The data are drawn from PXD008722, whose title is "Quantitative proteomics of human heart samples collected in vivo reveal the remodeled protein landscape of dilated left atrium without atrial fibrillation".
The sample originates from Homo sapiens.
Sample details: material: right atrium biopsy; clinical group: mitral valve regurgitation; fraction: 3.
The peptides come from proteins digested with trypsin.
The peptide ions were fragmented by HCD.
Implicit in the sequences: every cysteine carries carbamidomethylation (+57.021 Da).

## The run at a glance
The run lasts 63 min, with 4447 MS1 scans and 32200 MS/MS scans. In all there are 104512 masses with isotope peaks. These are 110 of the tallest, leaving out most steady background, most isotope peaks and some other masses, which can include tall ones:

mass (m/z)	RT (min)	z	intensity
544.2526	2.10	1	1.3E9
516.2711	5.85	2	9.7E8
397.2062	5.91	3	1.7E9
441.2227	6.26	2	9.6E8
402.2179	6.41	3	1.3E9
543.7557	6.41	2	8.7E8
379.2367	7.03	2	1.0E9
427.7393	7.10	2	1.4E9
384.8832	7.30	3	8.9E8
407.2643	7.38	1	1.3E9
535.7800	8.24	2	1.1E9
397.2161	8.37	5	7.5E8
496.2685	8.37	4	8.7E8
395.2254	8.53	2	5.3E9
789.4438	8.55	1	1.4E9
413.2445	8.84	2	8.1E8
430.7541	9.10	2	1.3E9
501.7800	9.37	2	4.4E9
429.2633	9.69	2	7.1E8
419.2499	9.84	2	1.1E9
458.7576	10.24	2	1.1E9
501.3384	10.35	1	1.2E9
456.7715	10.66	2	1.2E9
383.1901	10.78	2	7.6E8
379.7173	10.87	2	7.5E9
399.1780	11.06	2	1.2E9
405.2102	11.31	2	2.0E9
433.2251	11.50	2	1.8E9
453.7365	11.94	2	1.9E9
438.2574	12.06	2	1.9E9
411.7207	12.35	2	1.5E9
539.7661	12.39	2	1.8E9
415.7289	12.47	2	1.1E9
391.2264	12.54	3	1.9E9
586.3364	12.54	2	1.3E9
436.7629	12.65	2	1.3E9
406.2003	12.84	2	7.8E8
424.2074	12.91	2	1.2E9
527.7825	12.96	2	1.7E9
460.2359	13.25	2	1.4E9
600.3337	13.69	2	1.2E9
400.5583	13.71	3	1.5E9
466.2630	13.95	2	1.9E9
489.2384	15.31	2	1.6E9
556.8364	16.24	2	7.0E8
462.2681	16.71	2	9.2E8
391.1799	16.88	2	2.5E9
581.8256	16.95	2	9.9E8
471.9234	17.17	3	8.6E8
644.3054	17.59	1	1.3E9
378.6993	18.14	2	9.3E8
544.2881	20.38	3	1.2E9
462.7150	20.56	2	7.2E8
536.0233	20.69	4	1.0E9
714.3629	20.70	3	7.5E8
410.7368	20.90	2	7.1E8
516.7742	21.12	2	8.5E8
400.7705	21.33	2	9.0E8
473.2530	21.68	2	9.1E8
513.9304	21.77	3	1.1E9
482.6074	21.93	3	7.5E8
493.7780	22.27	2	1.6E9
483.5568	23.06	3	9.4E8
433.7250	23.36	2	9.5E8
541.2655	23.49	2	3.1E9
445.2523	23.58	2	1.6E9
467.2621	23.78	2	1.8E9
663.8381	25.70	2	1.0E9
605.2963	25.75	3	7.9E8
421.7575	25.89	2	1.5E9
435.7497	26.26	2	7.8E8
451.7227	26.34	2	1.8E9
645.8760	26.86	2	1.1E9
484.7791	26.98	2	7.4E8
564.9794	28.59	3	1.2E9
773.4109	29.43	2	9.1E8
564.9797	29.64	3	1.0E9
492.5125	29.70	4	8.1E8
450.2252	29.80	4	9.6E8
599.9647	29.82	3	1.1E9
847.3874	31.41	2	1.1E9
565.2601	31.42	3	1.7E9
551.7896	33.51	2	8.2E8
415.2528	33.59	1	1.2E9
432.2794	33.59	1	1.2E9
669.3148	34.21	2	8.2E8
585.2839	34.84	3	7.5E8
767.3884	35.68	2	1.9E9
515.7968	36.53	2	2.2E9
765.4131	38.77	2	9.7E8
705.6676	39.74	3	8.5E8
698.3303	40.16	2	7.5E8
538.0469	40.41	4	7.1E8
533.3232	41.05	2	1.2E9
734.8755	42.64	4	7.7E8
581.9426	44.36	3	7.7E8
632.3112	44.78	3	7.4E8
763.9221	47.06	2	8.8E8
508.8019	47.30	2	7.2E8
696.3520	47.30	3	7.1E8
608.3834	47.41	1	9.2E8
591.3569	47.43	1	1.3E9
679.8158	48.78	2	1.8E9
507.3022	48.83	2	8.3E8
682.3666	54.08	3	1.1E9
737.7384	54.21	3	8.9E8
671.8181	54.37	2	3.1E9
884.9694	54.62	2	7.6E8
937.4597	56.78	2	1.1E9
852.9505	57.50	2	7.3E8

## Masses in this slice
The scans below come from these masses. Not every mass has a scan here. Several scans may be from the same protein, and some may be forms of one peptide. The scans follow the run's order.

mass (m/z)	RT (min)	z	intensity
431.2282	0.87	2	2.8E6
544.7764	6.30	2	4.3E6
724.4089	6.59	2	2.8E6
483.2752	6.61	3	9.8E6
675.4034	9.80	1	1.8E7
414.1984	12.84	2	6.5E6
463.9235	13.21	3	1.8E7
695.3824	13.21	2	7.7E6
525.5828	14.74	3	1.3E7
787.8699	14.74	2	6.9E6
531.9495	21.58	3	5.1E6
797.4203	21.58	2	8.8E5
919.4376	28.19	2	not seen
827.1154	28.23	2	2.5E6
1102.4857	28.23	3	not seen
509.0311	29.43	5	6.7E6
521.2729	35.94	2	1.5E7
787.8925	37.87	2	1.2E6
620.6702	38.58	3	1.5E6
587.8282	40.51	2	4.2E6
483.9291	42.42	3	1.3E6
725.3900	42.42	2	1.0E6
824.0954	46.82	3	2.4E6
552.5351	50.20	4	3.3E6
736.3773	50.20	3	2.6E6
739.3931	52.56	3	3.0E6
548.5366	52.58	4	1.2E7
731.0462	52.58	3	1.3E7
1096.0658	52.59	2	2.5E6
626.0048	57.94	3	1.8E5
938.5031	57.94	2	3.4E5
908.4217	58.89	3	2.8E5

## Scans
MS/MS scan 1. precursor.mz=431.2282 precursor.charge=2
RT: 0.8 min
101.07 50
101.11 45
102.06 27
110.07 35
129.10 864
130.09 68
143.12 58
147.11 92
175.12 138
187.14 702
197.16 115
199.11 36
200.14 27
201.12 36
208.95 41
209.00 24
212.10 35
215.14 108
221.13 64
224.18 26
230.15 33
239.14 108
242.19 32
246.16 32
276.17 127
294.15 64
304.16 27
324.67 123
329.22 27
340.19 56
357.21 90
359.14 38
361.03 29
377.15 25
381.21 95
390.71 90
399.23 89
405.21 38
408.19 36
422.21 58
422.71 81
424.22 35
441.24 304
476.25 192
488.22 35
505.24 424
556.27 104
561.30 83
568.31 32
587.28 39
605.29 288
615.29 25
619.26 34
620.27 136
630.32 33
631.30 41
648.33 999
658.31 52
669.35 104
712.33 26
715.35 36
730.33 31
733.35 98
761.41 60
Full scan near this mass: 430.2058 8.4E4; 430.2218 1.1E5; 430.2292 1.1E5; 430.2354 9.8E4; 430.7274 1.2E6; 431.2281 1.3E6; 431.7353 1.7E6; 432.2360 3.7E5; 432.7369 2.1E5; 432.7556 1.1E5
Ranking:
- KIDPNM[Oxidation]K (99%)
Fragment assignments:
101.11: a1
129.10: y1-H2O
130.09: y1-NH3
147.11: y1
224.18: b2-H2O
230.15: y2-CH4SO
242.19: b2
294.15: y2
329.22: a3
340.19: b3-NH3
357.21: b3
399.23: parent-CH4SO++
408.19: y3
422.71: parent-NH3++
441.24: y4-CH4SO
488.22: y4-NH3
505.24: y4
556.27: y5-CH4SO
568.31: b5
620.27: y5
669.35: y6-CH4SO
733.35: y6

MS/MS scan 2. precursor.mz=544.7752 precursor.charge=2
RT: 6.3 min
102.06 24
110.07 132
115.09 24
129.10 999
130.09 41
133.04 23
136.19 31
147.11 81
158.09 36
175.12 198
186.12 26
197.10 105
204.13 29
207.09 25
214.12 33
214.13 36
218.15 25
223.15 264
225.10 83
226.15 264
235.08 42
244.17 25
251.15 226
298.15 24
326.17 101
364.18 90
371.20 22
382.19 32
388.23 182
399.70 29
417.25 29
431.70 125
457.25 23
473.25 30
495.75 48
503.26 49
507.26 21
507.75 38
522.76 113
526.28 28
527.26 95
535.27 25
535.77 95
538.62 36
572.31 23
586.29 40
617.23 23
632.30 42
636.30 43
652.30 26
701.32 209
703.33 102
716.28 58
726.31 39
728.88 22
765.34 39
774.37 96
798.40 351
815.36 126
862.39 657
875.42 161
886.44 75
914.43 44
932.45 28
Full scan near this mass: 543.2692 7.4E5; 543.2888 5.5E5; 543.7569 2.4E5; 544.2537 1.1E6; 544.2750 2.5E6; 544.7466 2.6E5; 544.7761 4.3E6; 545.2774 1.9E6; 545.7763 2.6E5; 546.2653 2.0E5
Ranking:
- GRTAAEDNVR (99%)
Fragment assignments:
102.06: immonium E
158.09: y1-NH3
175.12: y1
197.10: b2-NH3
214.13: b2
298.15: b3-NH3
371.20: y3-NH3
388.23: y3
457.25: b5
503.26: y4
507.26: y9-H2O++
507.75: y9-NH3++
535.77: parent-H2O++
586.29: b6
632.30: y5
701.32: b7
703.33: y6
774.37: y7
815.36: b8
875.42: y8
886.44: a9
914.43: b9

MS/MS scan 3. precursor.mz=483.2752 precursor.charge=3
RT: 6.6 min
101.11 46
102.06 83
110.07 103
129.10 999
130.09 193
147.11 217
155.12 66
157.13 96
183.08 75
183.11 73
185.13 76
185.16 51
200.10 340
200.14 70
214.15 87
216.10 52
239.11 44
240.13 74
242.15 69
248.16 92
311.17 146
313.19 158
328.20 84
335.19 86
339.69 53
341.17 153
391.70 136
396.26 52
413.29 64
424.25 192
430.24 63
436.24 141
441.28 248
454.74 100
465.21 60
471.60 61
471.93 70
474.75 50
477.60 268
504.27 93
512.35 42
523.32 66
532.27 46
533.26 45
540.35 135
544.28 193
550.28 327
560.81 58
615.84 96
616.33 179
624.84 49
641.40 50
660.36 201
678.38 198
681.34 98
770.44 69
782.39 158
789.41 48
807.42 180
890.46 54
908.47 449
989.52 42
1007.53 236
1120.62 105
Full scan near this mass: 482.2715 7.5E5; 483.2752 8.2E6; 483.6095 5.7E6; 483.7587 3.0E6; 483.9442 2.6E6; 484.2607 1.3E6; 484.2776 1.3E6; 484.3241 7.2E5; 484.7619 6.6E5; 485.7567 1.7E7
Ranking:
- KAQIVTEKNTSTK (99%)
Fragment assignments:
101.11: a1
102.06: immonium E
129.10: y1-H2O
130.09: y1-NH3
147.11: y1
183.11: b2-NH3
200.10: int(AQ)
200.14: b2
214.15: int(QI-CO)
216.10: int(NT)
242.15: int(QI)
248.16: y2
311.17: b3-NH3
313.19: int(AQI)
328.20: b3
335.19: y3
339.69: y6++
413.29: a4
424.25: b4-NH3
436.24: y4
441.28: b4
454.74: y8++
477.60: parent-NH3+++
504.27: y9++
512.35: a5
523.32: b5-NH3
532.27: y5-H2O
533.26: y5-NH3
540.35: b5
550.28: y5
560.81: y10++
615.84: y11-H2O++
616.33: y11-NH3++
624.84: y11++
641.40: b6
660.36: y12++
678.38: y6
770.44: b7
789.41: y7-H2O
807.42: y7
890.46: y8-H2O
908.47: y8
989.52: y9-H2O
1007.53: y9
1120.62: y10

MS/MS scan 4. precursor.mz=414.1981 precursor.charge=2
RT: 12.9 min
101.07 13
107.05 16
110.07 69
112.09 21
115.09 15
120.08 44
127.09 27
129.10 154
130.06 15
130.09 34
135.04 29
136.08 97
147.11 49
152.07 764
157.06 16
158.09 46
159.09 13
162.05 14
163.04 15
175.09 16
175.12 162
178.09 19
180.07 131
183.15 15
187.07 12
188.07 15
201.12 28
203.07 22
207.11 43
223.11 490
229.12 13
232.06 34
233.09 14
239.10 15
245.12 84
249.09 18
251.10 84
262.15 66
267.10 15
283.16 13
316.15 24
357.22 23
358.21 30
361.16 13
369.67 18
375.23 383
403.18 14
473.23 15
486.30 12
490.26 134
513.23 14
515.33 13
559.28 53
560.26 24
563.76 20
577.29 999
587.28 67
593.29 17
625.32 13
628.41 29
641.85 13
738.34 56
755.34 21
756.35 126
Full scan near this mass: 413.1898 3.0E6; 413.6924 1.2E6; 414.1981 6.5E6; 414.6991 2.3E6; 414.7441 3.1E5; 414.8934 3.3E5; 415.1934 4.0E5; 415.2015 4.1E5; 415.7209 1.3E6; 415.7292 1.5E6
Ranking:
- SYSEVSR (90%)
Fragment assignments:
112.09: immonium R-NH3
136.08: immonium Y
158.09: y1-NH3
175.12: y1
201.12: int(EV-CO)
223.11: a2
229.12: int(EV)
233.09: b2-H2O
245.12: y2-NH3
251.10: b2
262.15: y2
316.15: int(SEV)
403.18: int(SEVS)
473.23: y4-NH3
490.26: y4
559.28: y5-H2O
560.26: y5-NH3
577.29: y5

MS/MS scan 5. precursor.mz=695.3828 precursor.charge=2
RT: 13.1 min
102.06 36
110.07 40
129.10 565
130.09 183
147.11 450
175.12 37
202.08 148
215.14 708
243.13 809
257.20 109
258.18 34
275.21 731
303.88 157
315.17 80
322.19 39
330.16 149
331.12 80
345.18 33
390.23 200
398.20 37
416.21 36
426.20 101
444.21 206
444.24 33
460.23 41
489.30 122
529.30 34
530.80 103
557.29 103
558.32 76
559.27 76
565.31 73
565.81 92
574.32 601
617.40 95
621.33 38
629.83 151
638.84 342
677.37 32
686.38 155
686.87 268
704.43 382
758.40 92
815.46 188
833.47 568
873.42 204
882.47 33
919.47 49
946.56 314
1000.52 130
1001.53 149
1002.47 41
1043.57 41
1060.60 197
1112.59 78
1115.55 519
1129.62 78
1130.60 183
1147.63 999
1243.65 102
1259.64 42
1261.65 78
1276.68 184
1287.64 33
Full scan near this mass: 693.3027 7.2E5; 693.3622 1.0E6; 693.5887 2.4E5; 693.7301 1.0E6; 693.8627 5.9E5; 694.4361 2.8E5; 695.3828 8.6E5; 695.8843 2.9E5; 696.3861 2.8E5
Ranking:
- IESNLESKVDKK (99%)
Fragment assignments:
102.06: immonium E
129.10: y1-H2O
130.09: y1-NH3
147.11: y1
202.08: int(SN)
215.14: a2
243.13: b2
257.20: y2-H2O
258.18: y2-NH3
275.21: y2
315.17: int(SNL)
330.16: b3
331.12: int(ESN)
345.18: int(ESK)
390.23: y3
416.21: a4
426.20: b4-H2O
444.21: b4
444.24: int(ESKV)
489.30: y4
529.30: a5
530.80: y9++
557.29: b5
565.31: y10-H2O++
565.81: y10-NH3++
574.32: y10++
617.40: y5
629.83: y11-H2O++
638.84: y11++
686.38: parent-H2O++
686.87: parent-NH3++
704.43: y6
815.46: y7-H2O
833.47: y7
946.56: y8
1000.52: b9
1001.53: b9 isotope
1043.57: y9-NH3
1060.60: y9
1115.55: b10
1129.62: y10-H2O
1130.60: y10-NH3
1147.63: y10
1243.65: b11
1259.64: y11-NH3
1276.68: y11

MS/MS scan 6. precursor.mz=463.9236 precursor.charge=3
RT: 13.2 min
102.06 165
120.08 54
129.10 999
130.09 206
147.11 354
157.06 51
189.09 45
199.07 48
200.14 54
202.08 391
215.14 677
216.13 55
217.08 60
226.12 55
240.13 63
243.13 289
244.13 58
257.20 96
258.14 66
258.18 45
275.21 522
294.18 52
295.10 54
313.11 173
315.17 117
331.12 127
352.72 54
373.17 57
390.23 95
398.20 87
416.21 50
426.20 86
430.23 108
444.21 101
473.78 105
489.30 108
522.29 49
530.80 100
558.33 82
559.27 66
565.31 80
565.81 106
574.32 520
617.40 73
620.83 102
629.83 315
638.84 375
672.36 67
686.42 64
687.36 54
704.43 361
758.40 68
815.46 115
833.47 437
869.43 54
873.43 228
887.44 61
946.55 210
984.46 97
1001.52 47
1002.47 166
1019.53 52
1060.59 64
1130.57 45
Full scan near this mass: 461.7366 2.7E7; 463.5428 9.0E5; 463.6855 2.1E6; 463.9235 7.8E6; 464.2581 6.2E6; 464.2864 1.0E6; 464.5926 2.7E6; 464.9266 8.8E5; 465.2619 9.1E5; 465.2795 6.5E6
The same neutral mass as scan 5, in a different charge state and at about the same time. Shared peaks include scan 5's y5, y6, y7, y8, y9, y9++, y10++ and y11++.
Ranking:
- IESNLESKVDKK (99%)
Fragment assignments:
102.06: immonium E
129.10: y1-H2O
130.09: y1-NH3
147.11: y1
189.09: int(ES-CO)
199.07: int(ES-H2O)
202.08: int(SN)
215.14: a2
216.13: int(SK)
217.08: int(ES)
243.13: b2
244.13: int(DK)
257.20: y2-H2O
258.18: y2-NH3
275.21: y2
313.11: int(ESN-H2O)
315.17: int(SNL)
331.12: int(ESN)
352.72: y6++
390.23: y3
416.21: a4
426.20: b4-H2O
430.23: int(SKVD)
444.21: b4
473.78: y8++
489.30: y4
522.29: y9-NH3++
530.80: y9++
565.31: y10-H2O++
565.81: y10-NH3++
574.32: y10++
617.40: y5
629.83: y11-H2O++
638.84: y11++
686.42: y6-H2O
704.43: y6
815.46: y7-H2O
833.47: y7
946.55: y8
1060.59: y9

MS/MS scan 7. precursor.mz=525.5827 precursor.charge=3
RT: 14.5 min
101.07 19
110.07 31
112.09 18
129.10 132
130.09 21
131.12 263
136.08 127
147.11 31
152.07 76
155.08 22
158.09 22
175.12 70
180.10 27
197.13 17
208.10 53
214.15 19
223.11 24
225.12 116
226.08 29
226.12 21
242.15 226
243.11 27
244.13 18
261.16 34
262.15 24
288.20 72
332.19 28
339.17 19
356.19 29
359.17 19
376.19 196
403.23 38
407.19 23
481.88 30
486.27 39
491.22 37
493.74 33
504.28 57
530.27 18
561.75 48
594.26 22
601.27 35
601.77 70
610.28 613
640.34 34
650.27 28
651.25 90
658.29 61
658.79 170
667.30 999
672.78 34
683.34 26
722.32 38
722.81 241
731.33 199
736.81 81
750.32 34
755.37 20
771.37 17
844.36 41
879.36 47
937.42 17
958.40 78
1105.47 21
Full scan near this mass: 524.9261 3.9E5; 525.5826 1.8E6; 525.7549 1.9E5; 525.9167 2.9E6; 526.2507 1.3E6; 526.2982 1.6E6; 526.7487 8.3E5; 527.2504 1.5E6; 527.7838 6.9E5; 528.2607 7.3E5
Ranking:
- LQNPSREVCDNSR (99%)
Fragment assignments:
101.07: immonium Q
112.09: immonium R-NH3
158.09: y1-NH3
175.12: y1
214.15: a2
225.12: b2-NH3
242.15: b2
243.11: int(QN)
262.15: y2
339.17: b3-NH3
356.19: b3
359.17: y3-NH3
376.19: y3
407.19: y10+++
491.22: y4
561.75: y9++
601.27: y10-H2O++
601.77: y10-NH3++
610.28: y10++
651.25: y5
658.29: y11-H2O++
658.79: y11-NH3++
667.30: y11++
722.32: y12-H2O++
722.81: y12-NH3++
731.33: y12++
750.32: y6
879.36: y7
1105.47: y9-NH3

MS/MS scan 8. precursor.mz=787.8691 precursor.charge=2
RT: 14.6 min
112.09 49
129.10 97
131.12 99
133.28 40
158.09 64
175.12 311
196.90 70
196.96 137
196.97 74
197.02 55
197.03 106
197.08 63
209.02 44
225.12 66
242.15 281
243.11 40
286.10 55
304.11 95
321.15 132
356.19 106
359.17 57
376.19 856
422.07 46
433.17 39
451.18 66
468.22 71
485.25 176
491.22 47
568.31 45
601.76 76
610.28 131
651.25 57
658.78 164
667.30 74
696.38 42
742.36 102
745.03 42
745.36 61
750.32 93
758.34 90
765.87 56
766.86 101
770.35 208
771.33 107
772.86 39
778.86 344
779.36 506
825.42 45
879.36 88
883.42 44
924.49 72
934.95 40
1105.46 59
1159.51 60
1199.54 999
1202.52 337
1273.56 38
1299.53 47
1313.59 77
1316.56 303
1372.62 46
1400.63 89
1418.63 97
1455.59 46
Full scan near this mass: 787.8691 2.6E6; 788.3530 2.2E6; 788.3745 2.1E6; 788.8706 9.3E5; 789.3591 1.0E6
Same neutral mass as scan 7, at another charge and at about the same time. Shared peaks include that scan's y1, y3, y4, y5, y6, y7, y10++ and y11++.
Ranking:
- LQNPSREVCDNSR (99%)
Fragment assignments:
112.09: immonium R-NH3
158.09: y1-NH3
175.12: y1
225.12: b2-NH3
242.15: b2
243.11: int(QN)
356.19: b3
359.17: y3-NH3
376.19: y3
491.22: y4
601.76: y10-NH3++
610.28: y10++
651.25: y5
658.78: y11-NH3++
667.30: y11++
696.38: b6
750.32: y6
778.86: parent-H2O++
779.36: parent-NH3++
825.42: b7
879.36: y7
924.49: b8
1105.46: y9-NH3
1199.54: b10
1202.52: y10-NH3
1313.59: b11
1316.56: y11-NH3
1372.62: a12
1400.63: b12

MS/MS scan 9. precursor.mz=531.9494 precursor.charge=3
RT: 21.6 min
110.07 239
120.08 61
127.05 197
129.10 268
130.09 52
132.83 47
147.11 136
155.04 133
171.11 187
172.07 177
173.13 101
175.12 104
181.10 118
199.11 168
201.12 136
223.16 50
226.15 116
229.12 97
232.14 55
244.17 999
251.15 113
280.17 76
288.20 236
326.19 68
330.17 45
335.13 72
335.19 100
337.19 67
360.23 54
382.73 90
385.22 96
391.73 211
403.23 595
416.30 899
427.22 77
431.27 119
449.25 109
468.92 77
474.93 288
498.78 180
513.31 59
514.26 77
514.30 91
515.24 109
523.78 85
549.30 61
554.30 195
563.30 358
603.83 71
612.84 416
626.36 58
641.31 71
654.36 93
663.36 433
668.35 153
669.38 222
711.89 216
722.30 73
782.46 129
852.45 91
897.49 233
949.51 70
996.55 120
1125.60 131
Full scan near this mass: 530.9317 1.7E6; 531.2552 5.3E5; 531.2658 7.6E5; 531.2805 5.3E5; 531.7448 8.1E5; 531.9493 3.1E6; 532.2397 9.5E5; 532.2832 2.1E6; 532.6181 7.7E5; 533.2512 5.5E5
Ranking:
- GNPTVEVDLHTAKGR (99%)
Fragment assignments:
110.07: immonium H
155.04: b2-NH3
171.11: int(PT-CO)
172.07: b2
173.13: int(TV-CO)
175.12: y1
181.10: int(PT-H2O)
199.11: int(PT)
201.12: int(TV)
223.16: int(LH-CO)
229.12: int(VE)
232.14: y2
251.15: int(LH)
326.19: y6-H2O++
330.17: int(TVE)
335.19: y6++
360.23: y3
382.73: y7-H2O++
391.73: y7++
427.22: int(PTVE)
431.27: y4
449.25: y8++
474.93: y13+++
498.78: y9++
554.30: y10-H2O++
563.30: y10++
603.83: y11-H2O++
612.84: y11++
641.31: int(PTVEVD)
654.36: y12-H2O++
663.36: y12++
669.38: y6
711.89: y13++
782.46: y7
897.49: y8
996.55: y9
1125.60: y10

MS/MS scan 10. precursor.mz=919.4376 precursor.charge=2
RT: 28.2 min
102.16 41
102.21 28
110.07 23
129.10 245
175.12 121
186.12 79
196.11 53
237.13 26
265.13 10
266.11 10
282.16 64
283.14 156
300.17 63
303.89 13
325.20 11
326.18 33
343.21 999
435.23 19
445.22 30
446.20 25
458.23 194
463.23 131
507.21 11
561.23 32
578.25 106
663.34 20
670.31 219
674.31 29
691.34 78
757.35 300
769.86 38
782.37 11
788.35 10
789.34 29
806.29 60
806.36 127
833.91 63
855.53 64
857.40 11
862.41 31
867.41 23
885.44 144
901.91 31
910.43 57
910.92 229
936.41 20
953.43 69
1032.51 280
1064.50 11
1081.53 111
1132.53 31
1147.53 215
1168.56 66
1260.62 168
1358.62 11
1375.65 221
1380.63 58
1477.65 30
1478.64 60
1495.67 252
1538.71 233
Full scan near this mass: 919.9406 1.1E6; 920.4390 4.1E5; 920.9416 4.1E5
Ranking:
- NGKYDLDFKSPDDPAR (99%)
Fragment assignments:
175.12: y1
186.12: int(GK)
282.16: b3-H2O
283.14: b3-NH3
300.17: b3
325.20: y3-H2O
326.18: y3-NH3
343.21: y3
435.23: a4
445.22: b4-H2O
446.20: b4-NH3
458.23: y4
463.23: b4
507.21: int(YDLD)
561.23: b5-NH3
578.25: b5
663.34: a6
670.31: y6
674.31: b6-NH3
691.34: b6
757.35: y7
769.86: y13++
788.35: b7-H2O
789.34: b7-NH3
806.36: b7
833.91: y14++
862.41: y15++
885.44: y8
910.43: parent-H2O++
910.92: parent-NH3++
936.41: b8-NH3
953.43: b8
1032.51: y9
1064.50: b9-NH3
1081.53: b9
1147.53: y10
1168.56: b10
1260.62: y11
1358.62: y12-NH3
1375.65: y12
1380.63: b12
1477.65: b13-H2O
1478.64: b13-NH3
1495.67: b13
1538.71: y13

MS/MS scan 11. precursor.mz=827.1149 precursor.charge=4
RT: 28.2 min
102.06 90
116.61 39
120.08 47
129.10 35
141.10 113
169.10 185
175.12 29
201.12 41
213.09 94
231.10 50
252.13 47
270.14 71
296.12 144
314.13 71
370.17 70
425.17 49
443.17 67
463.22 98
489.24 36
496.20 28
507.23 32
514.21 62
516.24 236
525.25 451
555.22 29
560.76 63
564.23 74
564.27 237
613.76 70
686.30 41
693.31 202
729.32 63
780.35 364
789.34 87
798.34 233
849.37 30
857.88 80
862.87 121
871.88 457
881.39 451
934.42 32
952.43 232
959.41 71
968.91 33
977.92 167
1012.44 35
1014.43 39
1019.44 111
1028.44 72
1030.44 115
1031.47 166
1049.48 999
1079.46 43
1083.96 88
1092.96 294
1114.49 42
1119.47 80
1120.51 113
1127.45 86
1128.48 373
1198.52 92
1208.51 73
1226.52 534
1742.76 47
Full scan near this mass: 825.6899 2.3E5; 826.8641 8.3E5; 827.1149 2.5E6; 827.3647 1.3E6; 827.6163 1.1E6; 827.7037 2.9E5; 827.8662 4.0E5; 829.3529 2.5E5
Ranking:
- EVCDNSREHVPSGQFPDTEAPATSETSNSR with an M+1 precursor (99%)
Fragment assignments:
102.06: a1
120.08: immonium F
141.10: int(AP-CO)
169.10: int(AP)
175.12: y1
201.12: a2
213.09: int(PD)
231.10: int(TE)
252.13: int(PAT-H2O)
270.14: int(PAT)
296.12: int(PDT-H2O)
314.13: int(PDT)
370.17: int(PSGQ)
443.17: int(PDTE)
463.22: y4
514.21: int(PDTEA)
516.24: y10-H2O++
525.25: y10++
555.22: b9-H2O++
560.76: y11++
564.23: b9++
564.27: y5
613.76: b10++
693.31: y6
780.35: y7
789.34: b14-H2O++
798.34: b14++
862.87: b15-H2O++
871.88: b15++
881.39: y8
934.42: y26+++
952.43: y9
968.91: b17-H2O++
977.92: b17++
1019.44: b18-H2O++
1028.44: b18++
1031.47: y10-H2O
1049.48: y10
1083.96: b19-H2O++
1092.96: b19++
1119.47: b20-H2O++
1120.51: y11
1127.45: b9
1128.48: b20++
1198.52: a10
1208.51: b10-H2O
1226.52: b10
1742.76: b15

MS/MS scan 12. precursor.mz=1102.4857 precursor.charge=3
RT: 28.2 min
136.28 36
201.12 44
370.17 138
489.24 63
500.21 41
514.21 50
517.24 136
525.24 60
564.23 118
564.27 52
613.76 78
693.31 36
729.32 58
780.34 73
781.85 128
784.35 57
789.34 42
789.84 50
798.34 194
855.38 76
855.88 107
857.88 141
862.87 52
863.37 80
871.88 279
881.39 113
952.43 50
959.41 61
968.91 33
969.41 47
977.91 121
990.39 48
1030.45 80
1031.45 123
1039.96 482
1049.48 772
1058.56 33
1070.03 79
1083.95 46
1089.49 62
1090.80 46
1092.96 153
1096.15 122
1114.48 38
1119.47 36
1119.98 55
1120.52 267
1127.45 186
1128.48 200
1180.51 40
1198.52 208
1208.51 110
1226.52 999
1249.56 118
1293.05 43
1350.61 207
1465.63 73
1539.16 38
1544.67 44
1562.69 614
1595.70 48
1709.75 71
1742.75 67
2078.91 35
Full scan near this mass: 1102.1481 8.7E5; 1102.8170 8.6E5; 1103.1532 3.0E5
Ranking:
- EVCDNSREHVPSGQFPDTEAPATSETSNSR with an M+1 precursor (99%)
Fragment assignments:
201.12: a2
370.17: int(PSGQ)
514.21: int(PDTEA)
517.24: int(PSGQF)
525.24: y10++
564.23: b9++
564.27: y5
613.76: b10++
693.31: y6
780.34: y7
781.85: y15++
789.34: b14-H2O++
789.84: b14-H2O++ isotope
798.34: b14++
855.38: y16++
855.88: y16++ isotope
862.87: b15-H2O++
863.37: b15-H2O++ isotope
871.88: b15++
881.39: y8
952.43: y9
968.91: b17-H2O++
969.41: b17-NH3++
977.91: b17++
990.39: b8
1031.45: y20-NH3++
1039.96: y20++
1049.48: y10
1083.95: b19-H2O++
1089.49: y21++
1092.96: b19++
1096.15: parent-H2O+++
1119.47: b20-H2O++
1119.98: b20-NH3++
1120.52: y11
1127.45: b9
1128.48: b20++
1198.52: a10
1208.51: b10-H2O
1226.52: b10
1249.56: y12
1350.61: y13
1465.63: y14
1544.67: y15-H2O
1562.69: y15
1709.75: y16
1742.75: b15
2078.91: y20

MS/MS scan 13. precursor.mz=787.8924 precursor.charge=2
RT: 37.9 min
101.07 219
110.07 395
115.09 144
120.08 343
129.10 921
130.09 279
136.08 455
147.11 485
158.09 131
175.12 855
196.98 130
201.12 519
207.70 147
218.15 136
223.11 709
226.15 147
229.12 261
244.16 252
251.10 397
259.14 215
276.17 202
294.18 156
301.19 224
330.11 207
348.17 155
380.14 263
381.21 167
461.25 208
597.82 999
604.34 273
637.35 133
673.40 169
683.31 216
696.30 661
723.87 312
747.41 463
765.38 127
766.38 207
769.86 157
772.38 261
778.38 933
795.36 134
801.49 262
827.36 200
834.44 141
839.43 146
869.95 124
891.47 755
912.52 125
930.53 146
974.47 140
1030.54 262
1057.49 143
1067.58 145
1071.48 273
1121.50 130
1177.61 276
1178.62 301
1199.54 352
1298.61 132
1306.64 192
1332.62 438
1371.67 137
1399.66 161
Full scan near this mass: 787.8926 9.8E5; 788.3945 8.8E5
Ranking:
- SYEFRGSPFQVTR with an M+1 precursor (99%)
Fragment assignments:
101.07: immonium Q
120.08: immonium F
136.08: immonium Y
158.09: y1-NH3
175.12: y1
201.12: int(VT)
223.11: a2
251.10: b2
259.14: y2-NH3
276.17: y2
380.14: b3
597.82: y10++
683.31: b5
747.41: y6
778.38: parent-H2O++
827.36: b7
834.44: y7
891.47: y8
1030.54: y9-NH3
1071.48: b9
1177.61: y10-NH3
1178.62: y10-NH3 isotope
1199.54: b10
1298.61: b11
1306.64: y11-NH3
1371.67: a12
1399.66: b12

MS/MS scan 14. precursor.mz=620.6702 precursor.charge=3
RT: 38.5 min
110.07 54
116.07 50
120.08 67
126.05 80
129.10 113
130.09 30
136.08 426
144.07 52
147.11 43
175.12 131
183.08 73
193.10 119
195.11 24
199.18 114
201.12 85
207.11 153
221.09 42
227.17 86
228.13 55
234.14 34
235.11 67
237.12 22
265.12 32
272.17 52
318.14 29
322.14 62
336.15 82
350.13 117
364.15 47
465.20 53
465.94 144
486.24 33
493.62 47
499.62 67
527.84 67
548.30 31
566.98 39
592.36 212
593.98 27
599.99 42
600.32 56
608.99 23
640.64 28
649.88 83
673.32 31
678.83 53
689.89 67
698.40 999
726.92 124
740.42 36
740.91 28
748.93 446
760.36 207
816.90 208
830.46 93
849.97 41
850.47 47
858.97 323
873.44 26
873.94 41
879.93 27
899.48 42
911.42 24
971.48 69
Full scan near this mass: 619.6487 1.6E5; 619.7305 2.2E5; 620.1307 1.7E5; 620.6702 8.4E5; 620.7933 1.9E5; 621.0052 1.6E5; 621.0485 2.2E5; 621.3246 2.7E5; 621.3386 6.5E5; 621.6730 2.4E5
Ranking:
- [Acetyl]-TGYTPDEKLRLQQLR (99%)
Fragment assignments:
116.07: a1
136.08: immonium Y
144.07: b1
175.12: y1
183.08: b2-H2O
193.10: int(GY-CO)
221.09: int(GY)
237.12: int(YT-CO)
265.12: int(YT)
322.14: int(GYT)
336.15: a3
364.15: b3
465.20: b4
499.62: y12+++
527.84: y8++
592.36: y9++
649.88: y10++
689.89: y11-NH3++
698.40: y11++
740.42: y12-NH3++
748.93: y12++
830.46: y13++
849.97: y14-H2O++
850.47: y14-H2O++ isotope
858.97: y14++

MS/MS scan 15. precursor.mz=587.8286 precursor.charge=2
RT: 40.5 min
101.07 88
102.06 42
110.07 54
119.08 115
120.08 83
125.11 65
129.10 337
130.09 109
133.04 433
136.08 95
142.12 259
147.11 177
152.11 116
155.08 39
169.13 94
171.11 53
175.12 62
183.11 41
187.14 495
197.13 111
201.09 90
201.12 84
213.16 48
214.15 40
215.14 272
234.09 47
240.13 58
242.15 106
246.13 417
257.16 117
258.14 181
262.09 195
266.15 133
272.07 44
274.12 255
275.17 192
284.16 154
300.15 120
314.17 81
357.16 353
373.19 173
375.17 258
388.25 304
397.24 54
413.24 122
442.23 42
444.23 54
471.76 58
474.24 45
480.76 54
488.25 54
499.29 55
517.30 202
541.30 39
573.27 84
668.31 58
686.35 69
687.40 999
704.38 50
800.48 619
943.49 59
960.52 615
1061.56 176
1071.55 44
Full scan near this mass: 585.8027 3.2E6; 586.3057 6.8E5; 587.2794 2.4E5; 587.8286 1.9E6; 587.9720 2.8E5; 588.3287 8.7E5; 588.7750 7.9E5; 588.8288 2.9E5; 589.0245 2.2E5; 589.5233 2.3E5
Ranking:
- LTCLVAELQK (99%)
Fragment assignments:
101.07: immonium Q
102.06: immonium E
129.10: y1-H2O
130.09: y1-NH3
133.04: immonium C(cam)
147.11: y1
171.11: int(VA)
187.14: a2
197.13: b2-H2O
201.09: int(AE)
213.16: int(LV)
214.15: int(LQ-CO)
215.14: b2
234.09: int(TC-CO)
242.15: int(LQ)
246.13: int(CL-CO)
257.16: y2-H2O
258.14: y2-NH3
262.09: int(TC)
274.12: int(CL)
275.17: y2
300.15: int(VAE)
314.17: int(AEL)
357.16: b3-H2O
373.19: int(CLV)
375.17: b3
388.25: y3
413.24: int(LVAE)
442.23: int(AELQ)
444.23: int(CLVA)
471.76: y8-H2O++
474.24: int(TCLV)
480.76: y8++
488.25: b4
499.29: y4-H2O
517.30: y4
687.40: y6
800.48: y7
943.49: y8-NH3
960.52: y8
1061.56: y9

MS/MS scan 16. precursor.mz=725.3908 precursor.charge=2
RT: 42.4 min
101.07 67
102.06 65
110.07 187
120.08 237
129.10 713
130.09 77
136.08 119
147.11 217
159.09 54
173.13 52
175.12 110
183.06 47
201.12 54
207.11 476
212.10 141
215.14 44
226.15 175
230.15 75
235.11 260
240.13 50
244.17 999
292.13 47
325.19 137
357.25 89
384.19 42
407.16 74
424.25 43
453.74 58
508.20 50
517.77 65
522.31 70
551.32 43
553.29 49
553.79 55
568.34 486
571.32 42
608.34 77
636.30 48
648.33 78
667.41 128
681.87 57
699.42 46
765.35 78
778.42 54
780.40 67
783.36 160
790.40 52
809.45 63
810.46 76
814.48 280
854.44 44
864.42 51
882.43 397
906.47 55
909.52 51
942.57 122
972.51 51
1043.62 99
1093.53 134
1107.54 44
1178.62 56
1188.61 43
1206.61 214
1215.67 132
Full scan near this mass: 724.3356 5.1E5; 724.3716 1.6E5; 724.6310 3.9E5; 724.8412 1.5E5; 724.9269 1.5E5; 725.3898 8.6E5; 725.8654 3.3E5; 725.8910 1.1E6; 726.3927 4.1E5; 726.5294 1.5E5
Ranking:
- SFGDTKFVPNLPK (99%)
Fragment assignments:
120.08: immonium F
129.10: y1-H2O
130.09: y1-NH3
147.11: y1
207.11: a2
212.10: int(PN)
226.15: y2-H2O
230.15: int(TK)
235.11: b2
244.17: y2
292.13: b3
325.19: int(PNL)
357.25: y3
407.16: b4
424.25: int(VPNL)
508.20: b5
522.31: y9++
551.32: y5-NH3
568.34: y5
608.34: y11++
636.30: b6
667.41: y6
681.87: y12++
765.35: b7-H2O
783.36: b7
814.48: y7
854.44: a8
864.42: b8-H2O
882.43: b8
942.57: y8
1043.62: y9
1093.53: b10
1178.62: a11
1188.61: b11-H2O
1206.61: b11
1215.67: y11

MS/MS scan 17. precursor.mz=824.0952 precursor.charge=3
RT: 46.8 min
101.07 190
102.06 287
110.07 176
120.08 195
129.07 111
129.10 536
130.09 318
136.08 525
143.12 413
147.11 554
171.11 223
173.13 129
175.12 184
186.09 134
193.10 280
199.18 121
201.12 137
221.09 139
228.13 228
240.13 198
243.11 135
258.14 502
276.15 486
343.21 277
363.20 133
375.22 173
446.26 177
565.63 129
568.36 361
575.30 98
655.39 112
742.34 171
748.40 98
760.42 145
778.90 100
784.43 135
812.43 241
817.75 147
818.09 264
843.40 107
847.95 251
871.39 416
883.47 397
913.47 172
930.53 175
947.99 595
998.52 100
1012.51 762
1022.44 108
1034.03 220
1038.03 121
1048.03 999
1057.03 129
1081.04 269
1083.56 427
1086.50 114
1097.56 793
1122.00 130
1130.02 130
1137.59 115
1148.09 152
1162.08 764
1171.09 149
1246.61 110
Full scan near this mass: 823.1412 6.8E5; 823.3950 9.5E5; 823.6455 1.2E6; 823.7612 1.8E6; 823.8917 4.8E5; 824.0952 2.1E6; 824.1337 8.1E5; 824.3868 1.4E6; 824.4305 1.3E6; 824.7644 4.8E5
Ranking:
- SLRGQLEEQGRQLQAAEEAVEK with an M+1 precursor (99%)
Fragment assignments:
101.07: immonium Q
102.06: immonium E
129.10: y1-H2O
130.09: y1-NH3
143.12: int(AV-CO)
147.11: y1
171.11: int(AV)
173.13: a2
186.09: int(GQ)
201.12: b2
258.14: y2-H2O
276.15: y2
375.22: y3
446.26: y4
575.30: y5
655.39: b6
748.40: b13++
778.90: y14++
784.43: b7
812.43: b14++
817.75: parent-H2O+++
818.09: parent-NH3+++
847.95: b15++
883.47: b16++
913.47: b8
947.99: b17++
1012.51: b18++
1048.03: b19++
1057.03: y19++
1097.56: b20++
1162.08: b21++

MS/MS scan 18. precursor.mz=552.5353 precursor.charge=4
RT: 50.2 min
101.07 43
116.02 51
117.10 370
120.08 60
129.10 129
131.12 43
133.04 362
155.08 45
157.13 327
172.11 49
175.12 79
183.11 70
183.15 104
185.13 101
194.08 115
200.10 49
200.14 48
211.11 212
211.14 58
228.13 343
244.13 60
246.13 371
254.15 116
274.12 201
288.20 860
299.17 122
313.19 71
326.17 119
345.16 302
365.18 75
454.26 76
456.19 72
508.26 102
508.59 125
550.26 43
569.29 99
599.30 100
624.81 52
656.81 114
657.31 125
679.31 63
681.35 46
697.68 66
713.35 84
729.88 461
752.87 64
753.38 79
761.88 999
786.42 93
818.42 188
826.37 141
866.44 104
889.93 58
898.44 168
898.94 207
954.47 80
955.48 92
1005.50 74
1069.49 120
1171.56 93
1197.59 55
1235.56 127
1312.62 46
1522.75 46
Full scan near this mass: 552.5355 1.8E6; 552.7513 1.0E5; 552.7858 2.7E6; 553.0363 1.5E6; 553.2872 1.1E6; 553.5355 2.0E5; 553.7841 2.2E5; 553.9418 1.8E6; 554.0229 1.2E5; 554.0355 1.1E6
Ranking:
- VQALCLPLDKDKFEM[Oxidation]DLR (99%)
Fragment assignments:
101.07: immonium Q
120.08: immonium F
133.04: immonium C(cam)
157.13: int(AL-CO)
172.11: int(QA-CO)
175.12: y1
183.15: int(LP-CO)
185.13: int(AL)
200.10: int(QA)
200.14: a2
211.11: b2-NH3
211.14: int(LP)
228.13: b2
244.13: int(DK)
246.13: int(LC-CO)
274.12: int(LC)
288.20: y2
299.17: b3
313.19: int(QAL)
326.17: int(PLD)
345.16: int(ALC)
454.26: int(PLDK)
508.26: y12+++
508.59: y12+++ isotope
550.26: y4
569.29: int(PLDKD)
599.30: y9++
624.81: y10-CH4SO++
656.81: y10++
657.31: y10++ isotope
679.31: y5
681.35: y11-CH4SO++
713.35: y11++
729.88: y12-CH4SO++
752.87: y12-H2O++
753.38: y12-H2O++ isotope
761.88: y12++
786.42: y13-CH4SO++
818.42: y13++
826.37: y6
866.44: y14-CH4SO++
889.93: y14-NH3++
898.44: y14++
898.94: y14++ isotope
954.47: y7
955.48: y7 isotope
1005.50: y8-CH4SO
1069.49: y8
1197.59: y9
1312.62: y10
1522.75: y12

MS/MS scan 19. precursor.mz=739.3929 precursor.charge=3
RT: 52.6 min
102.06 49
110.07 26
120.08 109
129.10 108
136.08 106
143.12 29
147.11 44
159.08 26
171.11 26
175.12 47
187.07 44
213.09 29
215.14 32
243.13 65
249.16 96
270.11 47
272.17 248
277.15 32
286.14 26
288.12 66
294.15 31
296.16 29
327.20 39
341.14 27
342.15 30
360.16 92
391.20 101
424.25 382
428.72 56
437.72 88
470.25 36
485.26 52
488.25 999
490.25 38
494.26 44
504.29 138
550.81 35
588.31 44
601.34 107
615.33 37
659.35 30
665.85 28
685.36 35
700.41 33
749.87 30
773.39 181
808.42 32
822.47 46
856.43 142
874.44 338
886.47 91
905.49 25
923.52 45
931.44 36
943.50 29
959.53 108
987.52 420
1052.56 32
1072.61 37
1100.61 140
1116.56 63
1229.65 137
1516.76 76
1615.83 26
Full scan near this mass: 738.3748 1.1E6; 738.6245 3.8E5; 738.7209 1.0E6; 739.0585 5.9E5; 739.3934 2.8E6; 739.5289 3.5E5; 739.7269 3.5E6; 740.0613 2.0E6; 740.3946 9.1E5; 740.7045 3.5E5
Ranking:
- SRIFPGDTILETGEVIPPM[Oxidation]K (99%)
Fragment assignments:
102.06: immonium E
120.08: immonium F
129.10: y1-H2O
147.11: y1
159.08: int(TG)
187.07: int(GE)
215.14: int(TI)
243.13: int(LE)
270.11: int(PGD)
286.14: int(GEV)
288.12: int(ETG)
294.15: y2
327.20: y3-CH4SO
342.15: int(PPM[Oxidation])
391.20: y3
424.25: y4-CH4SO
428.72: b8-H2O++
437.72: b8++
470.25: y4-H2O
485.26: b9-H2O++
488.25: y4
494.26: b9++
504.29: b4
550.81: b10++
615.33: b11++
665.85: b12++
685.36: b13-H2O++
700.41: y6
749.87: b14-H2O++
773.39: b7
808.42: b15++
822.47: y8-CH4SO
856.43: b8-H2O
874.44: b8
886.47: y8
923.52: y9-CH4SO
959.53: a9
987.52: b9
1052.56: y10-CH4SO
1072.61: a10
1100.61: b10
1116.56: y10
1229.65: b11
1516.76: b14
1615.83: b15

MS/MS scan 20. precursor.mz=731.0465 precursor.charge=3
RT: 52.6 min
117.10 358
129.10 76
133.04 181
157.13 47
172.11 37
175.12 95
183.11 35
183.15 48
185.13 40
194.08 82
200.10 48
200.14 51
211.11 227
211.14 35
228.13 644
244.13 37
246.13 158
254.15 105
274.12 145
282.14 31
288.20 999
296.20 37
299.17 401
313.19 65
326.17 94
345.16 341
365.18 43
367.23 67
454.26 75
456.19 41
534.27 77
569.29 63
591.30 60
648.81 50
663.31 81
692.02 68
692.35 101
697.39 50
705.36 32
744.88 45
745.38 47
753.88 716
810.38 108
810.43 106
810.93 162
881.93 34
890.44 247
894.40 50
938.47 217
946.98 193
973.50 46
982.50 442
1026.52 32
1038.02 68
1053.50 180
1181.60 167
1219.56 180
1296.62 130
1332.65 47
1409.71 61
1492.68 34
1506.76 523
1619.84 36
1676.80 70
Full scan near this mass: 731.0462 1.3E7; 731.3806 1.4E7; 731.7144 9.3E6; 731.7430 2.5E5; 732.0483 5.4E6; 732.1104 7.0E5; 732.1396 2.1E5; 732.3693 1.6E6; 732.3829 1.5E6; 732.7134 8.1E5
Compared with scan 18, this peptide measures about 15.99 Da lighter. The peaks in common include that scan's b2, b3, y1 and y2. Shifted by that mass: that scan's y4 to 534.27, y5 to 663.31, y6 to 810.38, y7 to 938.47, y8 to 1053.50.
Ranking:
- VQALCLPLDKDKFEMDLR (99%)
Fragment assignments:
133.04: immonium C(cam)
157.13: int(AL-CO)
172.11: int(QA-CO)
175.12: y1
183.15: int(LP-CO)
185.13: int(AL)
200.10: int(QA)
200.14: a2
211.11: b2-NH3
211.14: int(LP)
228.13: b2
244.13: int(DK)
246.13: int(LC-CO)
274.12: int(LC)
282.14: b3-NH3
288.20: y2
299.17: b3
313.19: int(QAL)
326.17: int(PLD)
345.16: int(ALC)
454.26: int(PLDK)
534.27: y4
569.29: int(PLDKD)
591.30: y9++
648.81: y10++
663.31: y5
697.39: int(PLDKDK)
705.36: y11++
744.88: y12-H2O++
745.38: y12-NH3++
753.88: y12++
810.38: y6
810.43: y13++
810.93: y13++ isotope
881.93: y14-NH3++
890.44: y14++
938.47: y7
946.98: y15++
973.50: y16-H2O++
982.50: y16++
1038.02: y17-NH3++
1053.50: y8
1181.60: y9
1296.62: y10
1409.71: y11
1506.76: y12
1619.84: y13

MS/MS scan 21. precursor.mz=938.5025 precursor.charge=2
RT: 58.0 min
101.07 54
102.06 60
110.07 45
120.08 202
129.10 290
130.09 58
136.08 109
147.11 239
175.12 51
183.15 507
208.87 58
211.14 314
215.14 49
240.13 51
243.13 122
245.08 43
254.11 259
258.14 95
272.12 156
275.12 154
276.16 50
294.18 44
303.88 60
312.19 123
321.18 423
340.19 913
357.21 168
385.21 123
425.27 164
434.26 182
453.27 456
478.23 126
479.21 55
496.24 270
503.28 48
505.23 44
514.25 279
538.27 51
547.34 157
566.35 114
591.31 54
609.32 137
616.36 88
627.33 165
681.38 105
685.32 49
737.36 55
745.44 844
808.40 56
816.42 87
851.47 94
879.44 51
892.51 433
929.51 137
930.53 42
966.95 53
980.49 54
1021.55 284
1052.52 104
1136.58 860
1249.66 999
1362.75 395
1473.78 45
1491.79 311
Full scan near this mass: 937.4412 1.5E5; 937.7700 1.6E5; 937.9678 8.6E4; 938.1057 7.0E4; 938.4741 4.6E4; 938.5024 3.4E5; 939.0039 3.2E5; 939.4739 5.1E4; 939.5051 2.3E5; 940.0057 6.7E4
Ranking:
- SSPIEIIDEFPTLISSK (99%)
Fragment assignments:
102.06: immonium E
120.08: immonium F
129.10: y1-H2O
130.09: y1-NH3
147.11: y1
183.15: int(PI-CO)
211.14: int(PI)
215.14: int(TL)
243.13: int(IE)
245.08: int(DE)
254.11: b3-H2O
272.12: b3
294.18: int(PTL-H2O)
312.19: int(PTL)
321.18: y3
340.19: int(PIE)
357.21: a4
385.21: b4
425.27: int(PTLI)
434.26: y4
453.27: int(PIEI)
496.24: b5-H2O
505.23: int(IDEF)
514.25: b5
547.34: y5
566.35: int(PIEII)
609.32: b6-H2O
627.33: b6
681.38: int(PIEIID)
745.44: y7
851.47: y15++
892.51: y8
1021.55: y9
1136.58: y10
1249.66: y11
1362.75: y12
1473.78: y13-H2O
1491.79: y13

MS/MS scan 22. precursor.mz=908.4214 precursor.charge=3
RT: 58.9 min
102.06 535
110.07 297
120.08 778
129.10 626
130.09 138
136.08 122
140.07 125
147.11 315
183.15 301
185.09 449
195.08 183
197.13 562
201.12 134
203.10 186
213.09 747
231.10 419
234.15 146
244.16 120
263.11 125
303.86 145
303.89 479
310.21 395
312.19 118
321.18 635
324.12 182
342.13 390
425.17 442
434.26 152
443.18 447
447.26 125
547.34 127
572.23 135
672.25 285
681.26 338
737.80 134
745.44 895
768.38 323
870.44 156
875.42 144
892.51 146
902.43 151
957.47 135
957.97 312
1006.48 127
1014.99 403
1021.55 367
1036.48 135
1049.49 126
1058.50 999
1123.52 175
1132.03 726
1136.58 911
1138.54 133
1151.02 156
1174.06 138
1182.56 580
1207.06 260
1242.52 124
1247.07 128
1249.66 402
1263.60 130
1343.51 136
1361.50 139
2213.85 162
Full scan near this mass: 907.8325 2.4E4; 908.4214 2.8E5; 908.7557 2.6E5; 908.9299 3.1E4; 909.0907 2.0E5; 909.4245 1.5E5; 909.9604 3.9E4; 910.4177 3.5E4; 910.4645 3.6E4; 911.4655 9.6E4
Against scan 21, the neutral mass is about 847.25 Da heavier. The peaks in common include scan 21's y3, y4, y5, y7, y8, y9, y10 and y11. Shifted by that mass: scan 21's b5 to 1361.50 (b12 here).
Ranking:
- ETETFSDSSPIEIIDEFPTLISSK + a calcium ion in place of two protons (+37.947 Da) (site open) (90%)
Fragment assignments:
102.06: a1
120.08: immonium F
129.10: y1-H2O
130.09: y1-NH3
147.11: y1
185.09: int(SP)
201.12: int(IS)
203.10: a2
213.09: b2-H2O
231.10: b2
234.15: y2
312.19: int(PTL)
321.18: y3
342.13: b3-H2O
434.26: y4
443.18: b4-H2O
547.34: y5
745.44: y7
870.44: y15++
892.51: y8
957.47: y17++
1006.48: y18-NH3++
1014.99: y18++
1021.55: y9
1049.49: y19-H2O++
1058.50: y19++
1123.52: y20-NH3++
1132.03: y20++
1136.58: y10
1174.06: y21-NH3++
1182.56: y21++
1247.07: y22++
1249.66: y11
1361.50: b12

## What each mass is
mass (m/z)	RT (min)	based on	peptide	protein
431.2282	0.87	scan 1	KIDPNM[Oxidation]K	DYNC1LI1
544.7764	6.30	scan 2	GRTAAEDNVR	FYCO1
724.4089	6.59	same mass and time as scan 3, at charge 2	KAQIVTEKNTSTK	RTN4
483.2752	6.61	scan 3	KAQIVTEKNTSTK	RTN4
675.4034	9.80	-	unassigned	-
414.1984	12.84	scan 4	SYSEVSR	STBD1
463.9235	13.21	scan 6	IESNLESKVDKK	RTN4
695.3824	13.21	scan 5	IESNLESKVDKK	RTN4
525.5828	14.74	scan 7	LQNPSREVCDNSR	STBD1
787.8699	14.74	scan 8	LQNPSREVCDNSR	STBD1
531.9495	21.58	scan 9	GNPTVEVDLHTAKGR	ENO3
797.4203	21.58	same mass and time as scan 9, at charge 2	GNPTVEVDLHTAKGR	ENO3
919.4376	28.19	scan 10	NGKYDLDFKSPDDPAR	ENO3
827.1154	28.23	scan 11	EVCDNSREHVPSGQFPDTEAPATSETSNSR with an M+1 precursor	STBD1
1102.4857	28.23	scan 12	EVCDNSREHVPSGQFPDTEAPATSETSNSR with an M+1 precursor	STBD1
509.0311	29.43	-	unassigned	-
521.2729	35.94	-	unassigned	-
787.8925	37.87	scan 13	SYEFRGSPFQVTR with an M+1 precursor	DPP3
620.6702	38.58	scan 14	[Acetyl]-TGYTPDEKLRLQQLR	NDUFB6
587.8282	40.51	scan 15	LTCLVAELQK	FYCO1
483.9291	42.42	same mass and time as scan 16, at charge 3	SFGDTKFVPNLPK	DPP3
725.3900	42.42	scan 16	SFGDTKFVPNLPK	DPP3
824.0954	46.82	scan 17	SLRGQLEEQGRQLQAAEEAVEK with an M+1 precursor	FYCO1
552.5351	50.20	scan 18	VQALCLPLDKDKFEM[Oxidation]DLR	PLVAP
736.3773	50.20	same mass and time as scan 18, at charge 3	VQALCLPLDKDKFEM[Oxidation]DLR	PLVAP
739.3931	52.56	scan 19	SRIFPGDTILETGEVIPPM[Oxidation]K	NDUFB6
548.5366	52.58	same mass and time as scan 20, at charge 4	VQALCLPLDKDKFEMDLR	PLVAP
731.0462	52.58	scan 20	VQALCLPLDKDKFEMDLR	PLVAP
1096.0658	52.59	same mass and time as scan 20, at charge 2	VQALCLPLDKDKFEMDLR	PLVAP
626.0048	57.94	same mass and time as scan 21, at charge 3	SSPIEIIDEFPTLISSK	RTN4
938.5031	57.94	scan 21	SSPIEIIDEFPTLISSK	RTN4
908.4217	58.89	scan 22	ETETFSDSSPIEIIDEFPTLISSK and a calcium ion in place of two protons (+37.947 Da), position not fixed by the fragments	RTN4

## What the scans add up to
- Scans 2, 15 and 17: 3 peptides of FYVE and coiled-coil domain-containing protein 1 (FYCO1, Q9BQS8). These scans cover residues 281-300 and 1027-1048 of its 1478 residues.
- Scans 3, 5, 6, 21 and 22: 4 peptides of Reticulon-4 (RTN4, Q9NQC3). These scans cover residues 412-423, 501-513 and 855-878 of its 1192 residues.
- Scans 4, 7, 8, 11 and 12: 3 peptides of Starch-binding domain-containing protein 1 (STBD1, O95210). These scans cover residues 100-142 of its 358 residues.
- Scans 9 and 10: 2 peptides of Beta-enolase (ENO3, P13929). These scans cover residues 16-30 and 254-269 of its 434 residues.
- Scans 13 and 16: 2 peptides of Dipeptidyl peptidase 3 (DPP3, Q9NY33). These scans cover residues 108-120 and 236-248 of its 737 residues.
- Scans 14 and 19: 2 peptides of NADH dehydrogenase [ubiquinone] 1 beta subcomplex subunit 6 (NDUFB6, O95139). These scans cover residues 2-16 and 102-121 of its 128 residues.